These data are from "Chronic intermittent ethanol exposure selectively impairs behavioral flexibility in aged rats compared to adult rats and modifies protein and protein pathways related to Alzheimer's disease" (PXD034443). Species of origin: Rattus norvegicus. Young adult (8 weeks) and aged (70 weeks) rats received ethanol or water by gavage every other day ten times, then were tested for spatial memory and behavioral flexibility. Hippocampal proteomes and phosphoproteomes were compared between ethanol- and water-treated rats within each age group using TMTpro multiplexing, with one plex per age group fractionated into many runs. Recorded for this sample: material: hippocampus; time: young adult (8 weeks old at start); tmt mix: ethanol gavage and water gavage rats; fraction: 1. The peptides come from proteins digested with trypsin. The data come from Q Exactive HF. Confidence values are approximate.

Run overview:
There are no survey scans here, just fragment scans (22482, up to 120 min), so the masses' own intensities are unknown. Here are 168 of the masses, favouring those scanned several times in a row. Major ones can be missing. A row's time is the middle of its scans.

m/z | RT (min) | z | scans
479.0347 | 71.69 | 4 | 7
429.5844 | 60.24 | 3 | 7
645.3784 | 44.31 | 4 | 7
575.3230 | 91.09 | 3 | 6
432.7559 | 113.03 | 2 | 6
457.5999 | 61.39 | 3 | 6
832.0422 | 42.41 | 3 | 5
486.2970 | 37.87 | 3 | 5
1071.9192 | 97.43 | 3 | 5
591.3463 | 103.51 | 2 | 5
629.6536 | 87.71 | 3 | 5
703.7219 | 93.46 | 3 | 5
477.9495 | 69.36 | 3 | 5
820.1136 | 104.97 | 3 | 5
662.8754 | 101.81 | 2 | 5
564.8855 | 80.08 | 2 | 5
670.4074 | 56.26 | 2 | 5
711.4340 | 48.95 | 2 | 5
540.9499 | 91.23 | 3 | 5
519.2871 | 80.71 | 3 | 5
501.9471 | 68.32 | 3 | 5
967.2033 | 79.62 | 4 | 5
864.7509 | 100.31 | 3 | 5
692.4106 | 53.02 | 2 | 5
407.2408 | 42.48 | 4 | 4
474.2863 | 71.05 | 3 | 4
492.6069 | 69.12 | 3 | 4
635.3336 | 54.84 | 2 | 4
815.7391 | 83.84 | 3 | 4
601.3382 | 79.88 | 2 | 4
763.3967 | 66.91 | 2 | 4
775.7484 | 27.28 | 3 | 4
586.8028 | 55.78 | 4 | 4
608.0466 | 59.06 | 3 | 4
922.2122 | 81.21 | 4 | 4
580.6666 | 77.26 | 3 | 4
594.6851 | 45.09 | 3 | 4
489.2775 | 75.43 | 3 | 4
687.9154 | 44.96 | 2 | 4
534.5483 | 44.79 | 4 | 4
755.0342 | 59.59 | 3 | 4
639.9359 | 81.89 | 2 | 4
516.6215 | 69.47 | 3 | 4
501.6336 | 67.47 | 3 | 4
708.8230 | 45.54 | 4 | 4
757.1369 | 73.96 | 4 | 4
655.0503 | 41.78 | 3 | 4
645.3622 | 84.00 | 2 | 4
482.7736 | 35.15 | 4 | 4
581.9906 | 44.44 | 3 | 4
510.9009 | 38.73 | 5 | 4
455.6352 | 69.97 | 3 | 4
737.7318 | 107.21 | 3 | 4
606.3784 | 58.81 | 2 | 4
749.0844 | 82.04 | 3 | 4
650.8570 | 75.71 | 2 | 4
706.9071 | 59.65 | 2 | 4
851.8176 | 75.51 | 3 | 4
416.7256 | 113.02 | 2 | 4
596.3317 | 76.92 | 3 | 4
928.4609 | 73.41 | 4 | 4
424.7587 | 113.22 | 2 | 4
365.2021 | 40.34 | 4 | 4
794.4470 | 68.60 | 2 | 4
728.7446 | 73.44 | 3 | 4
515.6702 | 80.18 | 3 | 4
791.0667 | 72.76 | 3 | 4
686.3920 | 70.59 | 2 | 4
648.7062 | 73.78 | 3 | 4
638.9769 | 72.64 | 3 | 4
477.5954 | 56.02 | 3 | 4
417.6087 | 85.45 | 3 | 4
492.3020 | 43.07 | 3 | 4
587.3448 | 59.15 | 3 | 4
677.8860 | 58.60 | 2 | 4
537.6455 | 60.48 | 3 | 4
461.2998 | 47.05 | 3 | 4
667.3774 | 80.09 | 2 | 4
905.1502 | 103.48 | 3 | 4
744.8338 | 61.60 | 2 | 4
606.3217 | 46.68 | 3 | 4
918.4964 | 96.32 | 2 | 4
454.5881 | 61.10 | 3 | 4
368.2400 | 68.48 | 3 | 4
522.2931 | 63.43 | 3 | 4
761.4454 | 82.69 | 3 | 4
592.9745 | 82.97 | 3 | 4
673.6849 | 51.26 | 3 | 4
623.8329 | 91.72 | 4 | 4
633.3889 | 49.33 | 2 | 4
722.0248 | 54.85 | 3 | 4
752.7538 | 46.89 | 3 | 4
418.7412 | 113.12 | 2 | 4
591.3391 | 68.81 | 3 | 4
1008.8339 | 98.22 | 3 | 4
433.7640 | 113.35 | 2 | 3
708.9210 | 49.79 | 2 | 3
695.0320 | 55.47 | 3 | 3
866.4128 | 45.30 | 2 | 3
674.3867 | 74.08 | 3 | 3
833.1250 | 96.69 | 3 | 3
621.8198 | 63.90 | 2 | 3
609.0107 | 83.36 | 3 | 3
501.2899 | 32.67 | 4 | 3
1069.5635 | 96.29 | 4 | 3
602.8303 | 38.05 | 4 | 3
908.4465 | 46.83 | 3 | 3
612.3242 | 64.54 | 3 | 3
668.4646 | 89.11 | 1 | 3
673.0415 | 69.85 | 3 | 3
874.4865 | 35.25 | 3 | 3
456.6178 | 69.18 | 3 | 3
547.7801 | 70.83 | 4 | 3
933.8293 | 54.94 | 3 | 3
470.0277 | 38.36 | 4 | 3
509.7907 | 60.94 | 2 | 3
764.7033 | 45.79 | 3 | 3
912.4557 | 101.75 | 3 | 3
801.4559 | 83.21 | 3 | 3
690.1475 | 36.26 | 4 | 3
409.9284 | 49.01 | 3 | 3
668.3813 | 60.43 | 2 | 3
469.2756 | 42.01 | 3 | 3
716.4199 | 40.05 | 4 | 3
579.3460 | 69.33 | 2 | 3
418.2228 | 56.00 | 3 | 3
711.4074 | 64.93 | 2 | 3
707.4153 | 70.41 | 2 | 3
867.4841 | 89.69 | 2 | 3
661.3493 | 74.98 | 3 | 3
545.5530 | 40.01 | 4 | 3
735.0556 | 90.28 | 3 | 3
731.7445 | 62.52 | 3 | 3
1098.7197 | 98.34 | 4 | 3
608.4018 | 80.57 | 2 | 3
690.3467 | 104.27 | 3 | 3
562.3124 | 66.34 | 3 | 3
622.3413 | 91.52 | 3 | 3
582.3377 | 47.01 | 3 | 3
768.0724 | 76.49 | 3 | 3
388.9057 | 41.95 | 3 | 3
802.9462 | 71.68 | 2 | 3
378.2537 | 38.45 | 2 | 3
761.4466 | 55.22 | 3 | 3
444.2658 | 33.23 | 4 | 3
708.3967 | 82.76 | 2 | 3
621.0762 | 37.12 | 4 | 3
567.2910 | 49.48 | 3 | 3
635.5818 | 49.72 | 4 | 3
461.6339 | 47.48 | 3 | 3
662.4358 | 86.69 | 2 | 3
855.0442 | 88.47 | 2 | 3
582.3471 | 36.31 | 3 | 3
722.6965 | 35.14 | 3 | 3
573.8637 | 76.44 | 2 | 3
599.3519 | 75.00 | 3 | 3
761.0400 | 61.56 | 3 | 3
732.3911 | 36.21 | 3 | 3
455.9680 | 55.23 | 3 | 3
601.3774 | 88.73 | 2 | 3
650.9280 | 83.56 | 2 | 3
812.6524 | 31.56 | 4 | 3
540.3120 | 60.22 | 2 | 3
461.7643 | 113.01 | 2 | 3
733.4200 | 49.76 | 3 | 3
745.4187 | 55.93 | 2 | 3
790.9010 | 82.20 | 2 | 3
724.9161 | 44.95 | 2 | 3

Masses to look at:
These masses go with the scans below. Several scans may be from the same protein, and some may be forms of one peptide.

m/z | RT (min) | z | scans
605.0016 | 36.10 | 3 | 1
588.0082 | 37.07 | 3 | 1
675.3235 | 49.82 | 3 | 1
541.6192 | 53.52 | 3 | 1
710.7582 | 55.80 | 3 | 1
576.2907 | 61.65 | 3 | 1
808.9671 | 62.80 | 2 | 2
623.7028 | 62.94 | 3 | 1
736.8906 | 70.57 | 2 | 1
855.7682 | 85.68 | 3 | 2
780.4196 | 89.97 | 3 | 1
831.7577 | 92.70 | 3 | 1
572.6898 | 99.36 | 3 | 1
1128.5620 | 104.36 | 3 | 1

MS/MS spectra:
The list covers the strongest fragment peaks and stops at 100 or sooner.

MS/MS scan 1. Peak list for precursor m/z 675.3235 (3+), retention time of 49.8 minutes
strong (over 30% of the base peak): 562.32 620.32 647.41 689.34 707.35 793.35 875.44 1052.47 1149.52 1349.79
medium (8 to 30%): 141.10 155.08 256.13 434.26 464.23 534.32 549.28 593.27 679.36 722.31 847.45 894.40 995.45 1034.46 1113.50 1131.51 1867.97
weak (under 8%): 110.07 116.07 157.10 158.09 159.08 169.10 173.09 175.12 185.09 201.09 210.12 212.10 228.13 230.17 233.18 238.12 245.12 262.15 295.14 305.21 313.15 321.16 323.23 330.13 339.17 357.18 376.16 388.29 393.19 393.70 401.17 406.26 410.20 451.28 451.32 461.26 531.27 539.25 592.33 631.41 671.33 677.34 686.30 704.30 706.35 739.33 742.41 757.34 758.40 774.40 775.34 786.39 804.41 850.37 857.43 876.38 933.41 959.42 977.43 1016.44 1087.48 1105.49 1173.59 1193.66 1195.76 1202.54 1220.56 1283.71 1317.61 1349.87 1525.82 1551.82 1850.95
Top candidate: [+304.2071]-EDASPAPGTTAEEAMSR - 99%
From: Large proline-rich protein BAG6 (Bag6, Q6MG49)
What each peak is:
141.10  int. PA-CO
155.08  int. PG
157.10  int. SP-CO
158.09  y1-NH3
159.08  int. AS
169.10  int. PA
173.09  int. TA
175.12  y1
185.09  int. SP
201.09  int. AE
238.12  int. ASP-H2O
245.12  y2-NH3
256.13  int. ASP
262.15  y2
305.21  tag ion
330.13  int. AEE
357.18  int. PGTT
376.16  y3-NH3
393.19  y3
401.17  int. AEEA
406.26  a1
434.26  b1
464.23  y4
531.27  b2-H2O
549.28  b2
592.33  a3
593.27  y5
620.32  b3
679.36  a4
689.34  b4-H2O
704.30  y6-H2O
707.35  b4
722.31  y6
775.34  y7-H2O
786.39  b5-H2O
793.35  y7
804.41  b5
847.45  a6
857.43  b6-H2O
875.44  b6
876.38  y8-H2O
894.40  y8
977.43  y9-H2O
995.45  y9
1034.46  y10-H2O
1052.47  y10
1131.51  y11-H2O
1149.52  y11
1202.54  y12-H2O
1220.56  y12
1317.61  y13

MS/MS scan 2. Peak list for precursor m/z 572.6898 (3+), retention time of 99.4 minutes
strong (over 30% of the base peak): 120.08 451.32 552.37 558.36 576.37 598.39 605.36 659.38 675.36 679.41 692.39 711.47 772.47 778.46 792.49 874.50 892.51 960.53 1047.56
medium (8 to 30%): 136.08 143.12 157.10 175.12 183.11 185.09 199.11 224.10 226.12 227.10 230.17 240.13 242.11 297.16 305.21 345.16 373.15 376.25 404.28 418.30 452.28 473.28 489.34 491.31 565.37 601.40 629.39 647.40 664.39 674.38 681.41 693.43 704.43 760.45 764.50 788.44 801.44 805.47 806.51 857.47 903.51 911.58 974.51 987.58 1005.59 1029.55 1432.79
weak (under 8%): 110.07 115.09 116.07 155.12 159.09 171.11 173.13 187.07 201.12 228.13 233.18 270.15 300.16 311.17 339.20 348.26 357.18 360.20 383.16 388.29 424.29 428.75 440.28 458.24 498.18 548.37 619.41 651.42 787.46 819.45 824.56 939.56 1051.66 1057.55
Top candidate: [+304.2071]-VSNSLSLLFK[+304.2071] - 99%
From: Dopamine beta-hydroxylase (Dbh, Q05754)
What each peak is:
120.08  immonium F
305.21  tag ion
404.28  b1
451.32  y1
491.31  b2
598.39  y2
605.36  b3
664.39  a4
674.38  b4-H2O
692.39  b4
711.47  y3
787.46  b5-H2O
788.44  b5-NH3
805.47  b5
824.56  y4
874.50  b6-H2O
892.51  b6
911.58  y5
987.58  b7-H2O
1005.59  b7

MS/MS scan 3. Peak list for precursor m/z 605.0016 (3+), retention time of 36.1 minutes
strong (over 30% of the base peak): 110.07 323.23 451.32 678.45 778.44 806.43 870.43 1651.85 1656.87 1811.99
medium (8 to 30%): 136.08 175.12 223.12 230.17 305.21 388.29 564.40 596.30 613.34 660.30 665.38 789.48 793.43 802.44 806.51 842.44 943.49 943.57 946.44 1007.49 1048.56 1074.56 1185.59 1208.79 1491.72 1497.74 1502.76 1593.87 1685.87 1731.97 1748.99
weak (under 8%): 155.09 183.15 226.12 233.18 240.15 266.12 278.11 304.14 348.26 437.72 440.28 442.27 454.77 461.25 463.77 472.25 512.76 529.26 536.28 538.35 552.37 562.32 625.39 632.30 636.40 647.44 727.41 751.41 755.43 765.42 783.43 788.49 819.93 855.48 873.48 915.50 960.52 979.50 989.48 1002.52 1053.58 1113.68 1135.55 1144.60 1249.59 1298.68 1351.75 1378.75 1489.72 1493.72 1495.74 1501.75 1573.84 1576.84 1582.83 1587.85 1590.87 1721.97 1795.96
Top candidate: M[+15.9949]RPQMPIHQNLK[+304.2071] - 99%
From: phosphatidylinositol-3,5-bisphosphate 3-phosphatase (Mtmr1, A0A8I5Y1D5)
What each peak is:
110.07  immonium H
240.15  b2-CH4SO
304.14  b2
305.21  tag ion
451.32  y1
463.77  y5-NH3 2+
529.26  b4
564.40  y2
596.30  b5-CH4SO
632.30  a5
660.30  b5
678.45  y3
755.43  y10 2+
788.49  y4-H2O
789.48  y4-NH3
806.43  b7-CH4SO
806.51  y4
842.44  a7
870.43  b7
943.49  b8-CH4SO
943.57  y5
979.50  a8
989.48  b8-H2O
1007.49  b8
1135.55  b9
1185.59  b10-CH4SO
1249.59  b10
1298.68  b11-CH4SO

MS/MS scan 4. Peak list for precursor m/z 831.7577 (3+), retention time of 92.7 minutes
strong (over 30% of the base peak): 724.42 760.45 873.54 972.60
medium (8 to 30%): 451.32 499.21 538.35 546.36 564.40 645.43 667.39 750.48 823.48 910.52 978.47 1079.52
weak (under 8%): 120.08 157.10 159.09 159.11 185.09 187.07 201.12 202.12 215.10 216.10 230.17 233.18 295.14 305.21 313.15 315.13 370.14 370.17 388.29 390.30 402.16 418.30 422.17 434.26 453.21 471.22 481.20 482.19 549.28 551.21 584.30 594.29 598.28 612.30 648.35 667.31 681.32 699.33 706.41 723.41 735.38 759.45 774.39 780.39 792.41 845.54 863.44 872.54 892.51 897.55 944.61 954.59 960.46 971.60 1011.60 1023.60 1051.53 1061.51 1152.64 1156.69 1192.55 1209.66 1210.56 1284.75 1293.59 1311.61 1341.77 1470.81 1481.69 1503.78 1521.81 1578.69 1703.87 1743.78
Top candidate: [+304.2071]-EDVSGADTMTGNNFWLK[+304.2071] - 99%
From: Sorting nexin-4 (Snx4, A0A8I6AAD8)
What each peak is:
120.08  immonium F
159.09  immonium W
216.10  int. SGA
305.21  tag ion
434.26  b1
451.32  y1
549.28  b2
564.40  y2
648.35  b3
735.38  b4
750.48  y3
774.39  b5-H2O
792.41  b5
863.44  b6
897.55  y4
960.46  b7-H2O
978.47  b7
1011.60  y5
1051.53  a8
1061.51  b8-H2O
1079.52  b8
1192.55  b9-H2O
1210.56  b9
1293.59  b10-H2O
1311.61  b10
1743.78  b14

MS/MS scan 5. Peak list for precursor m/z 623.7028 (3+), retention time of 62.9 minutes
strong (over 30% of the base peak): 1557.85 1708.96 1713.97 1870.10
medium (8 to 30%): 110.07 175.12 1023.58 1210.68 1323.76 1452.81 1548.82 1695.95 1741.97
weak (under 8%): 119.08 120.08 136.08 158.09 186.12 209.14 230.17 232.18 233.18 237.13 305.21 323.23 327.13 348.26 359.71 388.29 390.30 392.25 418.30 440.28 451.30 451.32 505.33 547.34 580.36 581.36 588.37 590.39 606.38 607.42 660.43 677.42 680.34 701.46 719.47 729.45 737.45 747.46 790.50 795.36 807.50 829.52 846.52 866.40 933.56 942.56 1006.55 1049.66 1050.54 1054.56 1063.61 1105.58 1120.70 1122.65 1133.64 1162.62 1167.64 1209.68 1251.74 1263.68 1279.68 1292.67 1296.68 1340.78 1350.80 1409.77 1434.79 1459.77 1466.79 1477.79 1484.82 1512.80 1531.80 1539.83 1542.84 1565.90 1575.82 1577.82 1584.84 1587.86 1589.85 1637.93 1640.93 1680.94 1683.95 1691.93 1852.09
Top candidate: [+304.2071]-IEISVSEAEK[+304.2071]R - 90%
From: Sorting nexin-4 (Snx4, A0A8I6AAD8)
What each peak is:
158.09  y1-NH3
175.12  y1
305.21  tag ion
390.30  a1
418.30  b1
547.34  b2
590.39  y2-NH3
607.42  y2
660.43  b3
729.45  b4-H2O
747.46  b4
807.50  y4
846.52  b5
933.56  b6
1006.55  y6-NH3
1023.58  y6
1122.65  y7
1133.64  b8
1209.68  y8

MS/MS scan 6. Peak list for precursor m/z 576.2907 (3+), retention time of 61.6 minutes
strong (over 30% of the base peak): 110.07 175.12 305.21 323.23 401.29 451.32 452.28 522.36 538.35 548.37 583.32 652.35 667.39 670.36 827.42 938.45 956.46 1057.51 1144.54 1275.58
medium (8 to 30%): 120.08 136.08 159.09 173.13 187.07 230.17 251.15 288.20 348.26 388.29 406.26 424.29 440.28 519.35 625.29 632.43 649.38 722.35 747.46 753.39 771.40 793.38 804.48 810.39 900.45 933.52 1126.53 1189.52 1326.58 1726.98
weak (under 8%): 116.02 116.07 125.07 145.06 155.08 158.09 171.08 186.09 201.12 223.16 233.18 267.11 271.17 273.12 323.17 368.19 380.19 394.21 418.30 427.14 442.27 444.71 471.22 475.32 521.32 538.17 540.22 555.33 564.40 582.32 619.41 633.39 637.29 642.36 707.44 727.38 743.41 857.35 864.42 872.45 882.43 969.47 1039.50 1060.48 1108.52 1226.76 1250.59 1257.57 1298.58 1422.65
Top candidate: [+304.2071]-FMSTEC[+57.0215]EHLIR - 99%
From: Serine/threonine-protein kinase SIK3 (Sik3, M0RD40)
What each peak is:
110.07  immonium H
120.08  immonium F
158.09  y1-NH3
175.12  y1
223.16  int. HL-CO
251.15  int. HL
267.11  int. EH
271.17  y2-NH3
288.20  y2
305.21  tag ion
380.19  int. EHL
401.29  y3
424.29  a1
427.14  int. C[+57.0215]EH
452.28  b1
521.32  y4-NH3
538.35  y4
540.22  int. C[+57.0215]EHL
555.33  a2
583.32  b2
642.36  a3
649.38  y5-H2O
652.35  b3-H2O
667.39  y5
670.36  b3
743.41  a4
753.39  b4-H2O
771.40  b4
810.39  y6-NH3
827.42  y6
872.45  a5
882.43  b5-H2O
900.45  b5
938.45  y7-H2O
956.46  y7
1039.50  y8-H2O
1057.51  y8
1060.48  b6
1126.53  y9-H2O
1144.54  y9
1189.52  b7
1257.57  y10-H2O
1275.58  y10
1298.58  a8
1326.58  b8

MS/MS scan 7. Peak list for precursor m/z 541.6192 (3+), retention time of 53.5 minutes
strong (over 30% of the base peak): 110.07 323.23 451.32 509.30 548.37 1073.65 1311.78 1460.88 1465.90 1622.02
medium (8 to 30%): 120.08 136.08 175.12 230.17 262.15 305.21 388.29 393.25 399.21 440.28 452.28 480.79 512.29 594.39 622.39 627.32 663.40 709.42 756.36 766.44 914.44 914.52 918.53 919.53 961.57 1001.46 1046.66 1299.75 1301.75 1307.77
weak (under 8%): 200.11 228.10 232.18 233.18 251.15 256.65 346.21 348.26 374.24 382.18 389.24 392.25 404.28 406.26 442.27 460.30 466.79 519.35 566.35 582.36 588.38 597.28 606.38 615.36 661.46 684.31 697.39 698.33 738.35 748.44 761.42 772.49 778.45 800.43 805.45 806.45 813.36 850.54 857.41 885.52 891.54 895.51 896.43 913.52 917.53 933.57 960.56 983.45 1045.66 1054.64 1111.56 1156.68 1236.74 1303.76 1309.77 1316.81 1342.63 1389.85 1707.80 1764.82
Top candidate: [+304.2071]-FGLSGTEDIHSR - 99%
From: PAXX, non-homologous end joining factor (Paxx, A0A0G2QC22)
What each peak is:
110.07  immonium H
120.08  immonium F
175.12  y1
200.11  y3 2+
256.65  y4 2+
262.15  y2
305.21  tag ion
382.18  y3-NH3
399.21  y3
452.28  b1
509.30  b2
512.29  y4
594.39  a3
622.39  b3
627.32  y5
709.42  b4
738.35  y6-H2O
748.44  b5-H2O
756.36  y6
766.44  b5
857.41  y7
896.43  y8-H2O
914.44  y8
983.45  y9-H2O
1001.46  y9
1111.56  b8

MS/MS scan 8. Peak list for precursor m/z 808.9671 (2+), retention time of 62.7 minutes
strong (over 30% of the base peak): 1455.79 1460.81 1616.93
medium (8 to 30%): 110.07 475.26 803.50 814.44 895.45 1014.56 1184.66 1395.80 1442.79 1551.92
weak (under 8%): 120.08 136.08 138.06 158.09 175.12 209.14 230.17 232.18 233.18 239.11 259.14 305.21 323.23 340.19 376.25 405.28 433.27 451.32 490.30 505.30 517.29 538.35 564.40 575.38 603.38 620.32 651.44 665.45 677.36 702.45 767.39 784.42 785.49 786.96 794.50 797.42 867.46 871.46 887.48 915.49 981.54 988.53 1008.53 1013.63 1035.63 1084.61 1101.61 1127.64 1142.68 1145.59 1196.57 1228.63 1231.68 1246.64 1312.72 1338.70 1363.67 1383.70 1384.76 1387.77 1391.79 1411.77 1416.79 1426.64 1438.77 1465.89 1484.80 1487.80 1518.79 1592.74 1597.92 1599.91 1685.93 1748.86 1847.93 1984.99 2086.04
Top candidate: [+304.2071]-QGIVTPIEAQTR - 99%
From: RNA-binding protein 10 (Rbm10, A6JZT6)
What each peak is:
158.09  y1-NH3
175.12  y1
259.14  y2-NH3
305.21  tag ion
405.28  a1
433.27  b1
475.26  y4
490.30  b2
575.38  a3
603.38  b3
702.45  b4
785.49  b5-H2O
797.42  y7-NH3
803.50  b5
814.44  y7
915.49  y8
1013.63  b7
1014.56  y9
1127.64  y10
1142.68  b8
1184.66  y11
1616.93  prec

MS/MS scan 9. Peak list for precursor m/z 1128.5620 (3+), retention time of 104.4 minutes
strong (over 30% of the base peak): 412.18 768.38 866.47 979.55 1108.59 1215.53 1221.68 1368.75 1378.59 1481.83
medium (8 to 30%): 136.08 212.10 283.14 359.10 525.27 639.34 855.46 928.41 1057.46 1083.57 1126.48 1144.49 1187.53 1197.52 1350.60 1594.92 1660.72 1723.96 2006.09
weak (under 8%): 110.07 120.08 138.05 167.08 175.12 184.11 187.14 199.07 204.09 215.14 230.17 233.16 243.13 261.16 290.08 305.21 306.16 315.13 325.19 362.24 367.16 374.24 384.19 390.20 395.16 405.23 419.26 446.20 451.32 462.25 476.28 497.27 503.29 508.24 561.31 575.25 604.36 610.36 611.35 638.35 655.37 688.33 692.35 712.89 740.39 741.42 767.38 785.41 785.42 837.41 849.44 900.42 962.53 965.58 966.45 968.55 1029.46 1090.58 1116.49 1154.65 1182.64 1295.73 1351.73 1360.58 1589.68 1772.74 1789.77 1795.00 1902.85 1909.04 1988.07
Top candidate: [+304.2071]-GGGYEC[+57.0215]ESAYPNAELIFLEIPNIHVMR - 99%
From: phosphatidylinositol-3,5-bisphosphate 3-phosphatase (Mtmr1, A0A8I5Y1D5)
What each peak is:
110.07  immonium H
120.08  immonium F
136.08  immonium Y
175.12  y1
184.11  int. PN-CO
212.10  int. PN
215.14  int. EL-CO
233.16  int. IF-CO
243.13  int. EL
261.16  int. IF
283.14  int. PNA
290.08  int. EC[+57.0215]
305.21  tag ion
306.16  y2
315.13  int. NAE
325.19  int. IPN
362.24  b1
374.24  int. LIF
390.20  int. FLE
405.23  y3
412.18  int. PNAE
419.26  b2
446.20  int. AYPN
462.25  int. PNIH
476.28  b3
503.29  int. ELIF
525.27  int. PNAEL
561.31  int. PNIHV
611.35  y10 2+
638.35  y5-NH3
639.34  b4
655.37  y5
692.35  int. PNIHVM
740.39  a5
741.42  y12 2+
768.38  b5
849.44  y7-NH3
866.47  y7
900.42  a6
928.41  b6
962.53  y8-NH3
979.55  y8
1029.46  a7
1057.46  b7
1090.58  y9-H2O
1108.59  y9
1116.49  a8
1126.48  b8-H2O
1144.49  b8
1187.53  a9
1197.52  b9-H2O
1215.53  b9
1221.68  y10
1350.60  a10
1351.73  y11-NH3
1360.58  b10-H2O
1368.75  y11
1378.59  b10
1481.83  y12
1589.68  b12
1594.92  y13
1660.72  b13
1723.96  y14
1772.74  b14-NH3
1789.77  b14
1795.00  y15
1902.85  b15
1909.04  y16
1988.07  y17-H2O
2006.09  y17

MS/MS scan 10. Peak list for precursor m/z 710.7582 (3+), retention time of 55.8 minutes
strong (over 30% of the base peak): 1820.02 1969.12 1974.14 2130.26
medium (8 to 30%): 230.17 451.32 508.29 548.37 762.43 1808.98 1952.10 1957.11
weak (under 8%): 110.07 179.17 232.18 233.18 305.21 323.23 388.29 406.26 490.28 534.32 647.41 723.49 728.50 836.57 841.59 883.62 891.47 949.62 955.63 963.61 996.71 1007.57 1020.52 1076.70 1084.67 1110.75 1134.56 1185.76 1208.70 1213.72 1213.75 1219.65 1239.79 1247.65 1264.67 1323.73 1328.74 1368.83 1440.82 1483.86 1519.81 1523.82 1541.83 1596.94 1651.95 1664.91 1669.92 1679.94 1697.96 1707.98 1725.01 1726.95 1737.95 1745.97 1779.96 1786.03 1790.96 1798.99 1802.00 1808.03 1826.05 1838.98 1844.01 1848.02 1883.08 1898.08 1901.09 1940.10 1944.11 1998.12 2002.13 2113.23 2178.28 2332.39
Top candidate: [+304.2071]-TQLDEENLK[+304.2071]K[+304.2071] - 99%
From: Serine/threonine-protein kinase SIK3 (Sik3, M0RD40)
What each peak is:
305.21  tag ion
406.26  b1
451.32  y1
534.32  b2
647.41  b3
762.43  b4
883.62  y2
891.47  b5
996.71  y3
1020.52  b6
1110.75  y4
1134.56  b7
1219.65  a8
1239.79  y5
1247.65  b8
1368.83  y6
1483.86  y7
1596.94  y8
1651.95  a9
1679.94  b9
1707.98  y9-NH3
1725.01  y9
2130.26  prec

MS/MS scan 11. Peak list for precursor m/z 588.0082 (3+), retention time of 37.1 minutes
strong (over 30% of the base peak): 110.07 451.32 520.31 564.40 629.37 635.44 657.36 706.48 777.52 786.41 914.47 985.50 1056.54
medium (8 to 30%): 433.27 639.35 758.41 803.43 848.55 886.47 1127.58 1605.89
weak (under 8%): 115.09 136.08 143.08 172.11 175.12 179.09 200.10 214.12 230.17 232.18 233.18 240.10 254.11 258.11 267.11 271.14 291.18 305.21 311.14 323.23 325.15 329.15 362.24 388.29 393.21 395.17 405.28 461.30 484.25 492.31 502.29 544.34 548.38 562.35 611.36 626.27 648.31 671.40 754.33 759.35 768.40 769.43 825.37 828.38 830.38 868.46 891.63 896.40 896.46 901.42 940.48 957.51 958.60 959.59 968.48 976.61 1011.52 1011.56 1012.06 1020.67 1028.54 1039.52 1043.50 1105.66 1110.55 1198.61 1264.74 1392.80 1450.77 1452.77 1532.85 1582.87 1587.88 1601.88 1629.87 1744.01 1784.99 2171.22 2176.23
Top candidate: [+304.2071]-GASHEQAAAALK[+304.2071] - 99%
From: Disks large homolog 2 (Dlg2, Q63622)
What each peak is:
110.07  immonium H
115.09  int. AA-CO
143.08  int. AA
172.11  int. QA-CO
200.10  int. QA
214.12  int. AAA
240.10  int. EQ-H2O
258.11  int. EQ
267.11  int. HE
271.14  int. QAA
305.21  tag ion
311.14  int. EQA-H2O
329.15  int. EQA
362.24  b1
395.17  int. HEQ
405.28  a2
433.27  b2
451.32  y1
484.25  b7-H2O 2+
492.31  a3
502.29  b3-H2O
520.31  b3
564.40  y2
629.37  a4
635.44  y3
639.35  b4-H2O
657.36  b4
706.48  y4
758.41  a5
768.40  b5-H2O
777.52  y5
786.41  b5
848.55  y6
886.47  a6
896.46  b6-H2O
914.47  b6
957.51  a7
959.59  y7-NH3
968.48  b7-NH3
976.61  y7
985.50  b7
1028.54  a8
1039.52  b8-NH3
1056.54  b8
1105.66  y8
1110.55  b9-NH3
1127.58  b9
1198.61  b10

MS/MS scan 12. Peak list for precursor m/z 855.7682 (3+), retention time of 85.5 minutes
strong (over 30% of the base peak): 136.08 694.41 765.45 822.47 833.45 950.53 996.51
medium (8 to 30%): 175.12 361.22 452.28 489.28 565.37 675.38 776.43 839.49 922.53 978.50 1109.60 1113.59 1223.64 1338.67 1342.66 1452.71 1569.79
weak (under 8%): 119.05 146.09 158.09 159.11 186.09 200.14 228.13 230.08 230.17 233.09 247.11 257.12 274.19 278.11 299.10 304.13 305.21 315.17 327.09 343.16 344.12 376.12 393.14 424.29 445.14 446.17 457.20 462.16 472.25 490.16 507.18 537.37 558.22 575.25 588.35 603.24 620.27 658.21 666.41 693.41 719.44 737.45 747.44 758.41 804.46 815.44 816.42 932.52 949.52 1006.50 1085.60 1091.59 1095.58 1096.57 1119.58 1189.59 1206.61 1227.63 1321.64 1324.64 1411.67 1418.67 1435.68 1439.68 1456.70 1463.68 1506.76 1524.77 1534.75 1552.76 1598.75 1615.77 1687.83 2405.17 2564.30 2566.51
Top candidate: [+304.2071]-FIEAGQYNDNLYGTSVQSVR - 99%
From: Disks large homolog 2 (Dlg2, Q63622)
What each peak is:
136.08  immonium Y
158.09  y1-NH3
175.12  y1
186.09  int. GQ
200.14  int. NL-CO
228.13  int. NL
230.08  int. ND
257.12  int. AGQ
274.19  y2
278.11  int. YN
305.21  tag ion
315.17  int. SVQ
343.16  int. DNL
344.12  int. NDN
361.22  y3
393.14  int. YND
424.29  a1
452.28  b1
457.20  int. NDNL
472.25  y4-NH3
489.28  y4
507.18  int. YNDN
537.37  a2
565.37  b2
588.35  y5
666.41  a3
675.38  y6
694.41  b3
737.45  a4
747.44  b4-H2O
758.41  y7-H2O
765.45  b4
776.43  y7
804.46  b5-H2O
815.44  y8-H2O
816.42  y8-NH3
822.47  b5
833.45  y8
922.53  a6
932.52  b6-H2O
950.53  b6
978.50  y9-H2O
996.51  y9
1085.60  a7
1091.59  y10-H2O
1095.58  b7-H2O
1096.57  b7-NH3
1109.60  y10
1113.59  b7
1206.61  y11-NH3
1223.64  y11
1227.63  b8
1321.64  y12-NH3
1324.64  b9-H2O
1338.67  y12
1342.66  b9
1435.68  y13-NH3
1439.68  b10-NH3
1452.71  y13
1456.70  b10
1552.76  b11-NH3
1569.79  b11
1598.75  y14-NH3
1615.77  y14

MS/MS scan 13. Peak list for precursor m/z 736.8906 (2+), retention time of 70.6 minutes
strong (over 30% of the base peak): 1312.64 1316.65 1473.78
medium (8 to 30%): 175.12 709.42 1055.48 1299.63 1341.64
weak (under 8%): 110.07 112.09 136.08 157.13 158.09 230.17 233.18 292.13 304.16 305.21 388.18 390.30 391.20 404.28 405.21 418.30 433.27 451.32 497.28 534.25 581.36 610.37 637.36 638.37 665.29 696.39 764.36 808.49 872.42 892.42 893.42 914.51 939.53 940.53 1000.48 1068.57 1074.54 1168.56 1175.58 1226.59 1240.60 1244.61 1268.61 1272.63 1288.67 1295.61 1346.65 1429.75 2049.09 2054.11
Top candidate: [+304.2071]-LYQVMETER - 99%
From: Serine/threonine-protein kinase SIK3 (Sik3, M0RD40)
What each peak is:
112.09  immonium R-NH3
136.08  immonium Y
158.09  y1-NH3
175.12  y1
304.16  y2
305.21  tag ion
388.18  y3-NH3
390.30  a1
405.21  y3
418.30  b1
534.25  y4
581.36  b2
665.29  y5
709.42  b3
764.36  y6
808.49  b4
892.42  y7
939.53  b5
1055.48  y8
1068.57  b6

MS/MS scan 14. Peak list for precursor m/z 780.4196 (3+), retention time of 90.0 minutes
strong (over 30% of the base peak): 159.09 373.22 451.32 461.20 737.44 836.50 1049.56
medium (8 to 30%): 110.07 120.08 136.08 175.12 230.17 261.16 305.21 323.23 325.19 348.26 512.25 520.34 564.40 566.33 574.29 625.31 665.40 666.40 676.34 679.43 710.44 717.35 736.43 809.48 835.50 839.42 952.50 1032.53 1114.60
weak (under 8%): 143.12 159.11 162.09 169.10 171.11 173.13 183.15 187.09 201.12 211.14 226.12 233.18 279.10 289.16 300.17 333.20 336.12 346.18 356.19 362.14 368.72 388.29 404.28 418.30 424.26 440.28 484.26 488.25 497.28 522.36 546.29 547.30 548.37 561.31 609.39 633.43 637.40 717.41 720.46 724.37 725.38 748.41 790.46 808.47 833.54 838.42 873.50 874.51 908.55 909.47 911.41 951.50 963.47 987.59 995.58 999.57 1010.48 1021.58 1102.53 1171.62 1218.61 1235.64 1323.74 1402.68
Top candidate: [+304.2071]-NFVAVYDGSSSVEDLK[+304.2071] with an M+1 precursor - 99%
From: Neuropilin and tolloid-like protein 1 (Neto1, D4AAD6)
What each peak is:
120.08  immonium F
136.08  immonium Y
305.21  tag ion
336.12  int. YDG
451.32  y1
564.40  y2
566.33  b2
637.40  a3
665.40  b3
666.40  b3 isotope
679.43  y3
736.43  b4
737.44  b4 isotope
790.46  y4-H2O
808.47  y4
809.48  y4 isotope
835.50  b5
836.50  b5 isotope
951.50  y15-H2O 2+

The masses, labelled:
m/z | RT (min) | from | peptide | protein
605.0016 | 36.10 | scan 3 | M[+15.9949]RPQMPIHQNLK[+304.2071] | Mtmr1
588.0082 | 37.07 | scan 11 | [+304.2071]-GASHEQAAAALK[+304.2071] | Dlg2
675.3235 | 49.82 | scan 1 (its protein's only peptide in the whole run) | [+304.2071]-EDASPAPGTTAEEAMSR | Bag6 (rests on one peptide)
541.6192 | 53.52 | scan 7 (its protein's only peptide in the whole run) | [+304.2071]-FGLSGTEDIHSR | Paxx (rests on one peptide)
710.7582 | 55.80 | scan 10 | [+304.2071]-TQLDEENLK[+304.2071]K[+304.2071] | Sik3
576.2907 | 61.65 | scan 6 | [+304.2071]-FMSTEC[+57.0215]EHLIR | Sik3
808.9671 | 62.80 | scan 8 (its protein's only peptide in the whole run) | [+304.2071]-QGIVTPIEAQTR | Rbm10 (rests on one peptide)
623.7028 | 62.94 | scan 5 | [+304.2071]-IEISVSEAEK[+304.2071]R | Snx4
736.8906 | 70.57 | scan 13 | [+304.2071]-LYQVMETER | Sik3
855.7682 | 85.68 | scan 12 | [+304.2071]-FIEAGQYNDNLYGTSVQSVR | Dlg2
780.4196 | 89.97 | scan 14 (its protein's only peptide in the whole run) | [+304.2071]-NFVAVYDGSSSVEDLK[+304.2071] with an M+1 precursor | Neto1 (rests on one peptide)
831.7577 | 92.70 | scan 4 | [+304.2071]-EDVSGADTMTGNNFWLK[+304.2071] | Snx4
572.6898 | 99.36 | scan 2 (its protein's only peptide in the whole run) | [+304.2071]-VSNSLSLLFK[+304.2071] | Dbh (rests on one peptide)
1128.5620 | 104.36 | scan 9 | [+304.2071]-GGGYEC[+57.0215]ESAYPNAELIFLEIPNIHVMR | Mtmr1

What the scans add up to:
- Scans 3 and 9: 2 peptides of phosphatidylinositol-3,5-bisphosphate 3-phosphatase (Mtmr1, A0A8I5Y1D5). These scans cover residues 379-405 and 632-643 of its 689 residues.
- Scans 4 and 5: 2 peptides of Sorting nexin-4 (Snx4, A0A8I6AAD8). These scans cover residues 40-56 and 58-68 of its 461 residues.
- Scans 6, 10 and 13: 3 peptides of Serine/threonine-protein kinase SIK3 (Sik3, M0RD40). These scans cover residues 100-109, 128-136 and 285-295 of its 1369 residues.
- Scans 11 and 12: 2 peptides of Disks large homolog 2 (Dlg2, Q63622). These scans cover residues 477-488 and 726-745 of its 852 residues.